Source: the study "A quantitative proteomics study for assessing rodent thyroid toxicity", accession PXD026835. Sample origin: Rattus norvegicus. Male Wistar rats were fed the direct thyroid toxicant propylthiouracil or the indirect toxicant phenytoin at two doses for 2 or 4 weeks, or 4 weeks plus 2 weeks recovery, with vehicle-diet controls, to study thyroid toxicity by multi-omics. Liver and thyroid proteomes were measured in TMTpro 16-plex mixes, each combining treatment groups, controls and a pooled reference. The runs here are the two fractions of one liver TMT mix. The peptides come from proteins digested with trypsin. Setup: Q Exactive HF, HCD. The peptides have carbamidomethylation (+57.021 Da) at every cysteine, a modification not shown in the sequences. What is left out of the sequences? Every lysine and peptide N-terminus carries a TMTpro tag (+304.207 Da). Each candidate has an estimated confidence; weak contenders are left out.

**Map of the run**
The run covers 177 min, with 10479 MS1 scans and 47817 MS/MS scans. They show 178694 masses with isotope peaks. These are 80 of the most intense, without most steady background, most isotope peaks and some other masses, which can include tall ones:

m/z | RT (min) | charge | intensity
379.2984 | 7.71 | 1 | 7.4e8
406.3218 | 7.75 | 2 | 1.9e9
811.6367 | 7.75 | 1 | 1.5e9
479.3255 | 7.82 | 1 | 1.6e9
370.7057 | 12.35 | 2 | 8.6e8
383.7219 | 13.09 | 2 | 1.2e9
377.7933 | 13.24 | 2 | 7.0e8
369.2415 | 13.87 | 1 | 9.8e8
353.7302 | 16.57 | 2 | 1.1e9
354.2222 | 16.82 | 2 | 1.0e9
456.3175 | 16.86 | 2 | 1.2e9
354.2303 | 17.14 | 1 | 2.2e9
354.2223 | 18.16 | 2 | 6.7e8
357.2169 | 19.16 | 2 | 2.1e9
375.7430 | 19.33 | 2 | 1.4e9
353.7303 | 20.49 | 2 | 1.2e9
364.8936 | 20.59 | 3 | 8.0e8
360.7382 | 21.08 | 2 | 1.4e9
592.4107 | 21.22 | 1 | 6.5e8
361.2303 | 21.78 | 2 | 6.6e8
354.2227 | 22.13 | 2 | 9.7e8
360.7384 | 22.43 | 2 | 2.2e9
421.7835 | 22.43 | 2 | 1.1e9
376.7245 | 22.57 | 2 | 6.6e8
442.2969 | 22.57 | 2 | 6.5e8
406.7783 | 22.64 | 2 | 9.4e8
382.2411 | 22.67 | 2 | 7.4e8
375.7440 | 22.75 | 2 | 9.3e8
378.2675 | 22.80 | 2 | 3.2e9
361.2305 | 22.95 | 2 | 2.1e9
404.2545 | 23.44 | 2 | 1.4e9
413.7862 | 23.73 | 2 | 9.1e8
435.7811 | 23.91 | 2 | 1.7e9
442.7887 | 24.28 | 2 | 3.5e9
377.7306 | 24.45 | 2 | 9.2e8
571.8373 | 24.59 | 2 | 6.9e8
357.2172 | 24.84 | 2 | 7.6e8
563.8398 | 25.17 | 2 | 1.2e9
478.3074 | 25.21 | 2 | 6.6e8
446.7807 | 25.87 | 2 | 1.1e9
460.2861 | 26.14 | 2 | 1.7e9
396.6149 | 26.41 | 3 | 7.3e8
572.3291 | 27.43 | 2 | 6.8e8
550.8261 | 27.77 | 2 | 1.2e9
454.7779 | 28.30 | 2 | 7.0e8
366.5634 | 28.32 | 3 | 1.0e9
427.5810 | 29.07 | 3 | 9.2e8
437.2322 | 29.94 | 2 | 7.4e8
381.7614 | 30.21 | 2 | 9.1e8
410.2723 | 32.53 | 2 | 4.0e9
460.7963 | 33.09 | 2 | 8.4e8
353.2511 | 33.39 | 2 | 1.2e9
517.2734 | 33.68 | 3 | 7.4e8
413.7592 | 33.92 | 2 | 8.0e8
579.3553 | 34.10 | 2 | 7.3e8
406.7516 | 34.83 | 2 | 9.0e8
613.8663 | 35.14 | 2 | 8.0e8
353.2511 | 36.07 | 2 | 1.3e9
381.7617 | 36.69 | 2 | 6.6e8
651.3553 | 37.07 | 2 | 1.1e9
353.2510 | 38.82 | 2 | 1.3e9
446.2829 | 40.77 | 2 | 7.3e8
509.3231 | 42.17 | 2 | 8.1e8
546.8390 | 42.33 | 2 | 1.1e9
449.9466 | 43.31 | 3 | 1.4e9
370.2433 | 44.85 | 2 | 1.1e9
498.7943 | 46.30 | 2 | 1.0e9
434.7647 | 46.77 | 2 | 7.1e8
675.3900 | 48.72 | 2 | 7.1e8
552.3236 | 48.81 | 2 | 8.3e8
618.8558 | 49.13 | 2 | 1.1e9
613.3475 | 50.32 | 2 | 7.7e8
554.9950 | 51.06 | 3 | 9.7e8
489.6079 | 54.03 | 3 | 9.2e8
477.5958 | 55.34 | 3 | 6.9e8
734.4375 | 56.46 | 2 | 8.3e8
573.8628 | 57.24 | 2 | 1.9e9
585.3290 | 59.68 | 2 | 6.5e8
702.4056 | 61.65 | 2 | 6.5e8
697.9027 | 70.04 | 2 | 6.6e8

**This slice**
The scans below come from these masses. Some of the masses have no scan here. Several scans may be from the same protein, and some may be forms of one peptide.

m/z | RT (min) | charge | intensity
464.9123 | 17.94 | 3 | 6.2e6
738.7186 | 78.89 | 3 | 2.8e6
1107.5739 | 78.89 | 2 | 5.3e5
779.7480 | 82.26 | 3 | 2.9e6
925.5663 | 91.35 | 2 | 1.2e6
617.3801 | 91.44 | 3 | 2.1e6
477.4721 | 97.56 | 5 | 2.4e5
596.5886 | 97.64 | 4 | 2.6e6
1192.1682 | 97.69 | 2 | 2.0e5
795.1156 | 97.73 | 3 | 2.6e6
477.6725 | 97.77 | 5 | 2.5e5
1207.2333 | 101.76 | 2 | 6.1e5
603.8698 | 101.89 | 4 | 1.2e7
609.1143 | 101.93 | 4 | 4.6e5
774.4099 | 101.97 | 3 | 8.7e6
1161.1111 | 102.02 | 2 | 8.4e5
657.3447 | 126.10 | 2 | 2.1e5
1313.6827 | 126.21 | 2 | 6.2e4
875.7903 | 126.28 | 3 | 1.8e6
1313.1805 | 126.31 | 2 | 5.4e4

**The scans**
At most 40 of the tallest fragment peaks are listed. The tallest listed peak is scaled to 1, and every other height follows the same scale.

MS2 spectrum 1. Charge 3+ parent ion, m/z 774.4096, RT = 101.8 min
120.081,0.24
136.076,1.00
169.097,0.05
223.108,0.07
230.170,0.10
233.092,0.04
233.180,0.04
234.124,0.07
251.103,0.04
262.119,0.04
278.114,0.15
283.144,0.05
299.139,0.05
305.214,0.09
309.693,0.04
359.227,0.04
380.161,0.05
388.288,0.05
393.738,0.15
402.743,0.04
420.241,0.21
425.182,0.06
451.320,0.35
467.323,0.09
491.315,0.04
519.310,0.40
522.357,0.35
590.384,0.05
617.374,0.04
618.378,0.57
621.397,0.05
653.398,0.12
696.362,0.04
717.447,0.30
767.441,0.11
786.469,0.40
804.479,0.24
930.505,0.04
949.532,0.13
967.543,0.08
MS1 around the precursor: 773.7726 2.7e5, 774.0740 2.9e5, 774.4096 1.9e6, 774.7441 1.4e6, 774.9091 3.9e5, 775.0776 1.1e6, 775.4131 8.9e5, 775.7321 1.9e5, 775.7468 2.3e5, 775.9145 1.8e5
Peptide candidates:
- DVVVSYYNFYNMAK (0.99)
Protein: Sulfotransferase 1A1 (Sult1a1, P17988)
Peak identities: 451.320 y1, 522.357 y2, 653.398 y3, 767.441 y4, 930.505 y5, 420.241 b1, 519.310 b2, 618.378 b3, 717.447 b4, 804.479 b5, 967.543 b6, 786.469 b5-H2O, 949.532 b6-H2O, 491.315 a2, 590.384 a3, 223.108 internal SY-CO, 233.092 internal SY-H2O, 234.124 internal NF-CO, 251.103 internal SY, 262.119 internal NF, 278.114 internal YN, 425.182 internal YNF, 120.081 immonium F, 136.076 immonium Y, 305.214 intact tag

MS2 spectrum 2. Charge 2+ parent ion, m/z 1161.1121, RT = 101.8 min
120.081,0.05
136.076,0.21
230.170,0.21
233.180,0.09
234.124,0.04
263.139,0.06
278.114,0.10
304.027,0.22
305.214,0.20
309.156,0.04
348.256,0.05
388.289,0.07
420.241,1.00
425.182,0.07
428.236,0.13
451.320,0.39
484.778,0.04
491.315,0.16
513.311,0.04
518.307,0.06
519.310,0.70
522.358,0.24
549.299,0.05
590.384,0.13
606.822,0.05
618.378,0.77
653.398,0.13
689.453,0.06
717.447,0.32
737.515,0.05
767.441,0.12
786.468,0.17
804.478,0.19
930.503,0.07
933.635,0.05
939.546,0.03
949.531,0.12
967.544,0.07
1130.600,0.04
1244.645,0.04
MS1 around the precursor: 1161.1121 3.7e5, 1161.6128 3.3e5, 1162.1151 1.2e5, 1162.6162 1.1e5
The same neutral mass as scan 1, in a different charge state and at about the same time. Recurring here: scan 1's b4, b5, b6, y1, y2, y3, y4 and y5.
Peptide candidates:
- DVVVSYYNFYNMAK (0.99)
Protein: Sulfotransferase 1A1 (Sult1a1, P17988)
Peak identities: 451.320 y1, 522.358 y2, 653.398 y3, 767.441 y4, 930.503 y5, 420.241 b1, 519.310 b2, 618.378 b3, 717.447 b4, 804.478 b5, 967.544 b6, 1130.600 b7, 1244.645 b8, 786.468 b5-H2O, 949.531 b6-H2O, 491.315 a2, 590.384 a3, 689.453 a4, 939.546 a6, 278.114 internal YN, 425.182 internal YNF, 120.081 immonium F, 136.076 immonium Y, 305.214 intact tag

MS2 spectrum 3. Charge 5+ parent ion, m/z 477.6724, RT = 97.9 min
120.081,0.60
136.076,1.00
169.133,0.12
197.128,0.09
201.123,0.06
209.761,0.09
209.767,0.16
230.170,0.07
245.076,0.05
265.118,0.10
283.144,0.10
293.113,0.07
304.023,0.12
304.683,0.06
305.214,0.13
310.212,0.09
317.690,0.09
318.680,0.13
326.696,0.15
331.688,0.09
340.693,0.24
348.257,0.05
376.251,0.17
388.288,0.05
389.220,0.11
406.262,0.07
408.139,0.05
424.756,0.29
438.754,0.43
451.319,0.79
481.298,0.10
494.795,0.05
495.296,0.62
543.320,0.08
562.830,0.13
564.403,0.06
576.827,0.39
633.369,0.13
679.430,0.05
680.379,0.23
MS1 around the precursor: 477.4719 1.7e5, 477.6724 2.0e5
Peptide candidates:
- HTHPVLYLFYEDIK via the M+1 peak (0.99)
Protein: Sulfotransferase 1A1 (Sult1a1, P17988)
Peak identities: 451.319 y1, 564.403 y2, 679.430 y3, 543.320 b2, 680.379 b3, 340.693 b3++, 389.220 b4++, 438.754 b5++, 495.296 b6++, 576.827 b7++, 633.369 b8++, 331.688 b3-H2O++, 169.133 internal PV-CO, 197.128 internal PV, 245.076 internal ED, 265.118 internal YE-CO, 293.113 internal YE, 310.212 internal PVL, 408.139 internal YED, 120.081 immonium F, 136.076 immonium Y, 305.214 intact tag

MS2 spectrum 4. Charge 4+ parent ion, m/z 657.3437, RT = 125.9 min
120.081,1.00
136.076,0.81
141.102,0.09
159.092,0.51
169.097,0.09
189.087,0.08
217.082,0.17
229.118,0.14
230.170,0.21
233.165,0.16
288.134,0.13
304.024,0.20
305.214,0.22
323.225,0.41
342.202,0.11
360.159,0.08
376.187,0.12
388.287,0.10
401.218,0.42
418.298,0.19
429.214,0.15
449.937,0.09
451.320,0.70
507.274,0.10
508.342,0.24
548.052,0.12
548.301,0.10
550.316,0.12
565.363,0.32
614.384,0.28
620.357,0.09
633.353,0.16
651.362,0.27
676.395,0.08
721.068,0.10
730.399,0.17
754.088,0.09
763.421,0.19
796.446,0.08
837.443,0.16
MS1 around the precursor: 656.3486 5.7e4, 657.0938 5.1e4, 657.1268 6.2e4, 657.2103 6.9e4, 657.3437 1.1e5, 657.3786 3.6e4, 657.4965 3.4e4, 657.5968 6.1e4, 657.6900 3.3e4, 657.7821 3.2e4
Peptide candidates:
- SGTTWMSEILDMIYQGGK via the M+1 peak (0.90)
Protein: Sulfotransferase 1A1 (Sult1a1, P17988)
Peak identities: 451.320 y1, 508.342 y2, 565.363 y3, 550.316 b3, 651.362 b4, 837.443 b5, 676.395 y4-NH3, 633.353 b4-H2O, 342.202 internal ILD, 360.159 internal LDM, 136.076 immonium Y, 159.092 immonium W, 305.214 intact tag

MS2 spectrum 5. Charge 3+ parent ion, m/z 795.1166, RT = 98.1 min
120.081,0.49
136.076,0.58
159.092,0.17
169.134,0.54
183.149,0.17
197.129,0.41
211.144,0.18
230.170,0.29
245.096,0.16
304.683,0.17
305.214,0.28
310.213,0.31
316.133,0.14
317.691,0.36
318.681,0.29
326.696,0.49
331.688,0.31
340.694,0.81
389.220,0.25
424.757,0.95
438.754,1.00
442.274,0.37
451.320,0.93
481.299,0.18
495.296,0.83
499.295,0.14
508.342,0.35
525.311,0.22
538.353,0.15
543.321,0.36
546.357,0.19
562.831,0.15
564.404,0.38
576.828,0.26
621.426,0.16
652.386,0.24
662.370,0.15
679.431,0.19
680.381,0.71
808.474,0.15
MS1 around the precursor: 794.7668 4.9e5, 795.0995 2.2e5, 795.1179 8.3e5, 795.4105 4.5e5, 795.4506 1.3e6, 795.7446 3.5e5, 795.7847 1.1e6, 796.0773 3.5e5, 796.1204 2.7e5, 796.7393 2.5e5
Peptide candidates:
- HTHPVLYLFYEDIK (0.99)
Protein: Sulfotransferase 1A1 (Sult1a1, P17988)
Peak identities: 451.320 y1, 564.404 y2, 679.431 y3, 808.474 y4, 442.274 b1, 543.321 b2, 680.381 b3, 340.694 b3++, 389.220 b4++, 438.754 b5++, 495.296 b6++, 576.828 b7++, 525.311 b2-H2O, 662.370 b3-H2O, 331.688 b3-H2O++, 652.386 a3, 169.134 internal PV-CO, 197.129 internal PV, 310.213 internal PVL, 120.081 immonium F, 136.076 immonium Y, 305.214 intact tag

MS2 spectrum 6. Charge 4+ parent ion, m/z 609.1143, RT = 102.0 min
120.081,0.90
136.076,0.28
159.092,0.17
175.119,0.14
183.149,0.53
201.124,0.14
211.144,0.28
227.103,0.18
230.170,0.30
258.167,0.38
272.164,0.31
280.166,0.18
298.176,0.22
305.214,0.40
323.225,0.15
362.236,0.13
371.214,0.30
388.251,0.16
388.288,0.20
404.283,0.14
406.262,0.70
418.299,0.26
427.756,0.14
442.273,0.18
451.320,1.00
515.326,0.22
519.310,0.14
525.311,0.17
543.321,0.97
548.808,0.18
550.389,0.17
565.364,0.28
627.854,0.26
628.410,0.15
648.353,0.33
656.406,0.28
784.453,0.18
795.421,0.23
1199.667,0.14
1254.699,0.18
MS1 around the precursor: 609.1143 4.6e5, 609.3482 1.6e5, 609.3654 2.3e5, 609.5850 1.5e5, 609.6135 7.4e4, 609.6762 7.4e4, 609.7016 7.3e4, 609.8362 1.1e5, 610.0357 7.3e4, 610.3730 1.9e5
Peptide candidates:
- THLPLSLLPQSLLDQK and a sodium ion in place of a proton (+21.982 Da), position not fixed by the fragments (0.40)
Protein: Sulfotransferase 1A1 (Sult1a1, P17988), if the peptide is right
Peak identities: 451.320 y1, 1254.699 y8, 627.854 y8++, 784.453 y11++, 406.262 b1, 543.321 b2, 272.164 b2++, 656.406 b3, 525.311 b2-H2O, 515.326 a2, 628.410 a3, 280.166 internal PLS-H2O, 298.176 internal PLS, 305.214 intact tag

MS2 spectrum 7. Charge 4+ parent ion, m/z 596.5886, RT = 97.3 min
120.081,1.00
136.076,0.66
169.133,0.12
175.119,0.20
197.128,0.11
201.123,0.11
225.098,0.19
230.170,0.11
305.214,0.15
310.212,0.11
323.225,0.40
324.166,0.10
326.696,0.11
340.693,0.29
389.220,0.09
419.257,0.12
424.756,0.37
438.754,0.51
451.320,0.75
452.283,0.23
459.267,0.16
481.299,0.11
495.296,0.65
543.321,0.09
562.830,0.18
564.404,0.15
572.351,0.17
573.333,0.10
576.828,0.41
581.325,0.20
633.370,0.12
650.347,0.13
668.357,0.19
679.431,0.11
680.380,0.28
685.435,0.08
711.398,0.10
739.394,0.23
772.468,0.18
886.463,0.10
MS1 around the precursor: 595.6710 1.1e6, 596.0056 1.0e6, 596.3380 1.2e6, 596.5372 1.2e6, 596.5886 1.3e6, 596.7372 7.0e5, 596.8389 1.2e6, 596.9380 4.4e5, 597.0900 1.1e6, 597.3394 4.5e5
The same neutral mass as scan 5, at another charge. The peaks in common include scan 5's b3++, b4++, b5++, b6++, b7++, y1, y2 and y3.
Peptide candidates:
- HTHPVLYLFYEDIK (0.99)
Protein: Sulfotransferase 1A1 (Sult1a1, P17988)
Peak identities: 451.320 y1, 564.404 y2, 679.431 y3, 543.321 b2, 680.380 b3, 340.693 b3++, 389.220 b4++, 438.754 b5++, 495.296 b6++, 576.828 b7++, 633.370 b8++, 169.133 internal PV-CO, 197.128 internal PV, 310.212 internal PVL, 120.081 immonium F, 136.076 immonium Y, 305.214 intact tag

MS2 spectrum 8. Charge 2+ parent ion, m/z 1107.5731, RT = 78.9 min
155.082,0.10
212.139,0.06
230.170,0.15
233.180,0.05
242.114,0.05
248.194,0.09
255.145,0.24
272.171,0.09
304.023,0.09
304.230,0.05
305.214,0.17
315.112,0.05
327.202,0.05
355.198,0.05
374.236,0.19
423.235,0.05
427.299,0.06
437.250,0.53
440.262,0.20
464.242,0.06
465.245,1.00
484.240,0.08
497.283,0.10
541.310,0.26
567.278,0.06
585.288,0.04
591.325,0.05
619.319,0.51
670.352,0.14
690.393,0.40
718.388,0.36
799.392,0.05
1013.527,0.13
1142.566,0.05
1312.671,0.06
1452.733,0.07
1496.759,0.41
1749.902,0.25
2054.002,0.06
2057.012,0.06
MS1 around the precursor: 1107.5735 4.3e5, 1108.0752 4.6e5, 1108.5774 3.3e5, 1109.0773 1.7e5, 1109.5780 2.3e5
Peptide candidates:
- CPGVPSGLETLEETPAPR (0.99)
Protein: Sulfotransferase 1A1 (Sult1a1, P17988)
Peak identities: 272.171 y2, 440.262 y4, 541.310 y5, 670.352 y6, 799.392 y7, 1013.527 y9, 1142.566 y10, 1312.671 y12, 1496.759 y14, 1749.902 y17, 465.245 b1, 619.319 b3, 718.388 b4, 255.145 y2-NH3, 423.235 y4-NH3, 437.250 a1, 591.325 a3, 690.393 a4, 155.082 internal PG, 242.114 internal PSG, 355.198 internal PSGL, 484.240 internal PSGLE, 585.288 internal PSGLET, 305.214 intact tag

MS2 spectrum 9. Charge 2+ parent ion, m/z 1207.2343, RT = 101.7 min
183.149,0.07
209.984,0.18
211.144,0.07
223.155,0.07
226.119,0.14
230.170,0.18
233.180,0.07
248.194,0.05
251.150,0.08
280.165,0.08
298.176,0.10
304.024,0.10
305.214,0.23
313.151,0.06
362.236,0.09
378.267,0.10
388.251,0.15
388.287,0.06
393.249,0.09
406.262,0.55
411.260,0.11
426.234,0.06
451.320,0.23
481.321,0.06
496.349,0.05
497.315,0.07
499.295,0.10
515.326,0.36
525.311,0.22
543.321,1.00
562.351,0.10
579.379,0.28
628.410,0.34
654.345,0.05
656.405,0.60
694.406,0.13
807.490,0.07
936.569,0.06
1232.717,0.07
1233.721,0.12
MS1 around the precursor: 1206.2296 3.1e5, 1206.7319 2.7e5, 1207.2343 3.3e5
Peptide candidates:
- THLPLSLLPQSLLDQK via the M+2 peak (0.99)
Protein: Sulfotransferase 1A1 (Sult1a1, P17988)
Peak identities: 451.320 y1, 579.379 y2, 694.406 y3, 807.490 y4, 1232.717 y8, 406.262 b1, 543.321 b2, 656.405 b3, 562.351 y2-NH3, 525.311 b2-H2O, 378.267 a1, 515.326 a2, 628.410 a3, 183.149 internal LP-CO, 211.144 internal LP, 223.155 internal HL-CO, 226.119 internal PQ, 251.150 internal HL, 280.165 internal PLS-H2O, 298.176 internal PLS, 313.151 internal PQS, 411.260 internal LPLS, 426.234 internal LPQS, 654.345 internal PQSLLD, 305.214 intact tag, 1233.721 y8 iso1

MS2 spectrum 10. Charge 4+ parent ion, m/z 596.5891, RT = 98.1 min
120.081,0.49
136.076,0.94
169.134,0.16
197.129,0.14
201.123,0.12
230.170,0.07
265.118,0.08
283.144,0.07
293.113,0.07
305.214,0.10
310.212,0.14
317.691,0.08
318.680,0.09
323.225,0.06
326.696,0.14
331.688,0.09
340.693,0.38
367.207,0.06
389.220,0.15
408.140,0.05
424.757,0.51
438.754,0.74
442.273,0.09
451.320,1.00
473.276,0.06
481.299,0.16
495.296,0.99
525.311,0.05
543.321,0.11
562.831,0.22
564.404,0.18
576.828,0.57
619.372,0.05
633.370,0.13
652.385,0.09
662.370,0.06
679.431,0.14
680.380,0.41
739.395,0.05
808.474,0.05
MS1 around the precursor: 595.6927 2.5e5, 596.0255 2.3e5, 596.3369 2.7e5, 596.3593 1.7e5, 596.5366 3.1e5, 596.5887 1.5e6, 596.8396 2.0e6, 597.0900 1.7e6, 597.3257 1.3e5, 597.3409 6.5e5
The same neutral mass as scan 5, in a different charge state and at about the same time. The peaks in common include that scan's b4++, b5++, b6++, b7++, y1, y2, y3 and y4.
Peptide candidates:
- HTHPVLYLFYEDIK (0.99)
Protein: Sulfotransferase 1A1 (Sult1a1, P17988)
Peak identities: 451.320 y1, 564.404 y2, 679.431 y3, 808.474 y4, 442.273 b1, 543.321 b2, 680.380 b3, 340.693 b3++, 389.220 b4++, 438.754 b5++, 495.296 b6++, 576.828 b7++, 633.370 b8++, 525.311 b2-H2O, 662.370 b3-H2O, 331.688 b3-H2O++, 652.385 a3, 169.134 internal PV-CO, 197.129 internal PV, 265.118 internal YE-CO, 293.113 internal YE, 310.212 internal PVL, 408.140 internal YED, 473.276 internal PVLY, 120.081 immonium F, 136.076 immonium Y, 305.214 intact tag

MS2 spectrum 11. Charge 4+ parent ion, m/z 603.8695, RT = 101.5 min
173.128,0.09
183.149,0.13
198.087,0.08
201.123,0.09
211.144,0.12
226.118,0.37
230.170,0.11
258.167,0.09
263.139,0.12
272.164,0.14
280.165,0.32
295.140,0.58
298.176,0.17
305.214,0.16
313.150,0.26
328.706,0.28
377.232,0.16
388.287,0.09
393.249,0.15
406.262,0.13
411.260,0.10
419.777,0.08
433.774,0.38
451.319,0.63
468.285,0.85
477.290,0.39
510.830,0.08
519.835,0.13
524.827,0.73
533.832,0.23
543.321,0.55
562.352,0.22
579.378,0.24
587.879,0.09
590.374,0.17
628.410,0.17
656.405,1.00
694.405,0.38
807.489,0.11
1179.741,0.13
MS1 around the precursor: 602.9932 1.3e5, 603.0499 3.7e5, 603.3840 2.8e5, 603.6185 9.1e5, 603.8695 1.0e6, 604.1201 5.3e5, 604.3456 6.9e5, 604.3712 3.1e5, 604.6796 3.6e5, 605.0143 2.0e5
Peptide candidates:
- THLPLSLLPQSLLDQK via the M+1 peak (0.99)
Protein: Sulfotransferase 1A1 (Sult1a1, P17988)
Peak identities: 451.319 y1, 579.378 y2, 694.405 y3, 807.489 y4, 406.262 b1, 543.321 b2, 272.164 b2++, 656.405 b3, 328.706 b3++, 377.232 b4++, 433.774 b5++, 477.290 b6++, 533.832 b7++, 1179.741 b8, 590.374 b8++, 562.352 y2-NH3, 468.285 b6-H2O++, 524.827 b7-H2O++, 628.410 a3, 173.128 internal LS-CO, 183.149 internal LP-CO, 201.123 internal LS, 211.144 internal LP, 226.118 internal PQ, 280.165 internal PLS-H2O, 295.140 internal PQS-H2O, 298.176 internal PLS, 313.150 internal PQS, 411.260 internal LPLS, 305.214 intact tag

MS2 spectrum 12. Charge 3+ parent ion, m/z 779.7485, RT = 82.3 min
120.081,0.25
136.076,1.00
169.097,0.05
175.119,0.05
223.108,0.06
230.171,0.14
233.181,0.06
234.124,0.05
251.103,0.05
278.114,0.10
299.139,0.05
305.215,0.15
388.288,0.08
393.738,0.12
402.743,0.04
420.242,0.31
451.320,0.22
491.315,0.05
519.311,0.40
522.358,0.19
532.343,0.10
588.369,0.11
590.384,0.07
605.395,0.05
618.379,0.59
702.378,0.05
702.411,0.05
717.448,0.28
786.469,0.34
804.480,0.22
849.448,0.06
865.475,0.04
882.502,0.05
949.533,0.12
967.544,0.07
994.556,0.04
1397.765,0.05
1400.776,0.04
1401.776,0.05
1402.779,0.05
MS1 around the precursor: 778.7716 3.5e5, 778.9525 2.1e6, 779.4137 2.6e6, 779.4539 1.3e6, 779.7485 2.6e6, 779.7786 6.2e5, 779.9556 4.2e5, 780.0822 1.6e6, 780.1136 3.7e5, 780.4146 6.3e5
Relative to scan 2, the neutral mass is about 16.01 Da heavier. The peaks in common include scan 2's b1, b2, b3, b4, b5, b6, y1 and y2.
Peptide candidates:
- DVVVSYYNFYNM(+15.99)AK (0.90)
Protein: Sulfotransferase 1A1 (Sult1a1, P17988)
Peak identities: 451.320 y1, 522.358 y2, 420.242 b1, 519.311 b2, 618.379 b3, 717.448 b4, 804.480 b5, 967.544 b6, 605.395 y3-CH4SO, 882.502 y5-CH4SO, 786.469 b5-H2O, 949.533 b6-H2O, 491.315 a2, 590.384 a3, 223.108 internal SY-CO, 251.103 internal SY, 278.114 internal YN, 120.081 immonium F, 136.076 immonium Y, 305.215 intact tag

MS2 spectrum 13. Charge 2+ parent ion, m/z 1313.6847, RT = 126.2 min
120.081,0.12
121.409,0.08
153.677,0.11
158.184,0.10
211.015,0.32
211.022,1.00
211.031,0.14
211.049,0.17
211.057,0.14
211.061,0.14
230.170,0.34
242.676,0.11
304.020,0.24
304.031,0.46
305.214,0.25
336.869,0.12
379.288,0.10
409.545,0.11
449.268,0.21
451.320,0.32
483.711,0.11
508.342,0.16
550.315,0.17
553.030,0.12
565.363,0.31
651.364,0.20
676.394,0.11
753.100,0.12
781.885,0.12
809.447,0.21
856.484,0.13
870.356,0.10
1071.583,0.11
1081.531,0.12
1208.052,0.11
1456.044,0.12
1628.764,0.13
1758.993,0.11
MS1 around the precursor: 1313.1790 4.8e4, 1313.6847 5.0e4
Peptide candidates:
- SGTTWMSEILDMIYQGGK via the M+1 peak (0.90)
Protein: Sulfotransferase 1A1 (Sult1a1, P17988)
Peak identities: 451.320 y1, 508.342 y2, 565.363 y3, 856.484 y5, 449.268 b2, 550.315 b3, 651.364 b4, 676.394 y4-NH3, 305.214 intact tag

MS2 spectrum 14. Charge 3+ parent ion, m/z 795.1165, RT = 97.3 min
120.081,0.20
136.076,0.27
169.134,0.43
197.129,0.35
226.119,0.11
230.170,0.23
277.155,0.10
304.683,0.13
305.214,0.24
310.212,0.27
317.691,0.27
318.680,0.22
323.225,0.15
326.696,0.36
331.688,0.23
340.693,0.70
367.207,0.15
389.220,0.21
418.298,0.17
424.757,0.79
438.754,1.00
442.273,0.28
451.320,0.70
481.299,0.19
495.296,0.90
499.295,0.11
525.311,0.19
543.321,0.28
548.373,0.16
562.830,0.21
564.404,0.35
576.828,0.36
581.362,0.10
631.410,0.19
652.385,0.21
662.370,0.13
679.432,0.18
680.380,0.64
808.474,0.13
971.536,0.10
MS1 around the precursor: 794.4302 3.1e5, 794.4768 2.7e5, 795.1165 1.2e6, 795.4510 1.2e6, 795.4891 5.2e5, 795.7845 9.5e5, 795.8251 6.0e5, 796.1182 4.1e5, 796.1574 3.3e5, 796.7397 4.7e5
Same precursor as scan 5. The peaks in common include that scan's b4++, b5++, b6++, b7++, y1, y2, y3 and y4.
Peptide candidates:
- HTHPVLYLFYEDIK (0.99)
Protein: Sulfotransferase 1A1 (Sult1a1, P17988)
Peak identities: 451.320 y1, 564.404 y2, 679.432 y3, 808.474 y4, 971.536 y5, 442.273 b1, 543.321 b2, 680.380 b3, 340.693 b3++, 389.220 b4++, 438.754 b5++, 495.296 b6++, 576.828 b7++, 525.311 b2-H2O, 662.370 b3-H2O, 331.688 b3-H2O++, 652.385 a3, 169.134 internal PV-CO, 197.129 internal PV, 277.155 internal LY, 310.212 internal PVL, 120.081 immonium F, 136.076 immonium Y, 305.214 intact tag

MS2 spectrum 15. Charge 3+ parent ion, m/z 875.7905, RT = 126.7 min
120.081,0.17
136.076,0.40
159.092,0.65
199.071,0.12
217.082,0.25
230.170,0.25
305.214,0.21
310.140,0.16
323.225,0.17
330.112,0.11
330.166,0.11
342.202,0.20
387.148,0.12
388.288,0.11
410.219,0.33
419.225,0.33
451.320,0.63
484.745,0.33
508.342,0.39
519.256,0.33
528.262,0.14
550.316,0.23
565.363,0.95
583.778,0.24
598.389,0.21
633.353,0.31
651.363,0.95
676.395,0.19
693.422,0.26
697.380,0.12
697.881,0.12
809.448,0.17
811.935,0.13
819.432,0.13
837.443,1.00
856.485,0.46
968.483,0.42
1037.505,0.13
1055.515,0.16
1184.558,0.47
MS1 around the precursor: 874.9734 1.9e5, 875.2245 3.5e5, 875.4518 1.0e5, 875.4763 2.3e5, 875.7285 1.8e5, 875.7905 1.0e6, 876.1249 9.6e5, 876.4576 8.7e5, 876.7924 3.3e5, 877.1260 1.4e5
Peptide candidates:
- SGTTWMSEILDMIYQGGK (0.99)
Protein: Sulfotransferase 1A1 (Sult1a1, P17988)
Peak identities: 451.320 y1, 508.342 y2, 565.363 y3, 693.422 y4, 856.485 y5, 550.316 b3, 651.363 b4, 837.443 b5, 968.483 b6, 1055.515 b7, 1184.558 b8, 676.395 y4-NH3, 633.353 b4-H2O, 819.432 b5-H2O, 1037.505 b7-H2O, 809.448 a5, 199.071 internal SE-H2O, 217.082 internal SE, 330.166 internal SEI, 342.202 internal ILD, 136.076 immonium Y, 159.092 immonium W, 305.214 intact tag

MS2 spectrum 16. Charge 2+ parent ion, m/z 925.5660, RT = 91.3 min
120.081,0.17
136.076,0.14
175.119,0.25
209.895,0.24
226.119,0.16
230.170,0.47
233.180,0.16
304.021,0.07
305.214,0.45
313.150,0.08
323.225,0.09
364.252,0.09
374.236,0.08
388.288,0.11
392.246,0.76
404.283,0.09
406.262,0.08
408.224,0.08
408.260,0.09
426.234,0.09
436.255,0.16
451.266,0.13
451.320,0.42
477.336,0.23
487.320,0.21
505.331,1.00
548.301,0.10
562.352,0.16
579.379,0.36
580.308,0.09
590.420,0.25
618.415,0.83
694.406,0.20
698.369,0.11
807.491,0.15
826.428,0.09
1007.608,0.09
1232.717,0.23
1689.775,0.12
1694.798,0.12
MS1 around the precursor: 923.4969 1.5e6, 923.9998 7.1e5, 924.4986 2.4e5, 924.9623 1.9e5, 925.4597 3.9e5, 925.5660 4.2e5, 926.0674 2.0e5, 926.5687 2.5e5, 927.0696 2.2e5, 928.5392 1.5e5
Peptide candidates:
- SLLPQSLLDQK (0.99)
Protein: Sulfotransferase 1A1 (Sult1a1, P17988)
Peak identities: 451.320 y1, 579.379 y2, 694.406 y3, 807.491 y4, 1007.608 y6, 1232.717 y8, 392.246 b1, 505.331 b2, 618.415 b3, 562.352 y2-NH3, 487.320 b2-H2O, 364.252 a1, 477.336 a2, 590.420 a3, 226.119 internal PQ, 313.150 internal PQS, 426.234 internal LPQS, 305.214 intact tag

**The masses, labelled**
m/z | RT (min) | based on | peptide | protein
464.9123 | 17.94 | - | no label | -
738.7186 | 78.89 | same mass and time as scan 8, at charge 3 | CPGVPSGLETLEETPAPR | Sult1a1
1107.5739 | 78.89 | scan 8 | CPGVPSGLETLEETPAPR | Sult1a1
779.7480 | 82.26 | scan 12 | DVVVSYYNFYNM(+15.99)AK | Sult1a1
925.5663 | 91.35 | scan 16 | SLLPQSLLDQK | Sult1a1
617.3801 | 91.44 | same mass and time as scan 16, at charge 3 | SLLPQSLLDQK | Sult1a1
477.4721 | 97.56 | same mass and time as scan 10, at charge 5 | HTHPVLYLFYEDIK | Sult1a1
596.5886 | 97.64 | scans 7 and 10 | HTHPVLYLFYEDIK | Sult1a1
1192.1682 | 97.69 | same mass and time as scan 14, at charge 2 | HTHPVLYLFYEDIK | Sult1a1
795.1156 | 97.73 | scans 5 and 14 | HTHPVLYLFYEDIK | Sult1a1
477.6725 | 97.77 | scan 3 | HTHPVLYLFYEDIK via the M+1 peak | Sult1a1
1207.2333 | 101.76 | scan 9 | THLPLSLLPQSLLDQK via the M+2 peak | Sult1a1
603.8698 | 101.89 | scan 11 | THLPLSLLPQSLLDQK via the M+1 peak | Sult1a1
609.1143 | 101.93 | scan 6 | THLPLSLLPQSLLDQK with a sodium ion in place of a proton (+21.982 Da) (unlocalised) (only a guess) | Sult1a1, if the peptide is right
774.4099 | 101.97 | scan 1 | DVVVSYYNFYNMAK | Sult1a1
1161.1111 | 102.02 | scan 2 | DVVVSYYNFYNMAK | Sult1a1
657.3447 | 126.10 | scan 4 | SGTTWMSEILDMIYQGGK via the M+1 peak | Sult1a1
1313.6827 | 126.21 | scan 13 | SGTTWMSEILDMIYQGGK via the M+1 peak | Sult1a1
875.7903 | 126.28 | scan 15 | SGTTWMSEILDMIYQGGK | Sult1a1
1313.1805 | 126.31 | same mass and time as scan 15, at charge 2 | SGTTWMSEILDMIYQGGK | Sult1a1

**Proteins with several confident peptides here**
- Scans 1, 2, 3, 4, 5, 7, 8, 9, 10, 11, 12, 13, 14, 15 and 16: 6 peptides of Sulfotransferase 1A1 (Sult1a1, P17988). These scans cover residues 45-62, 82-99, 103-118, 130-143 and 180-193 of its 291 residues. Scan 6 may belong here too.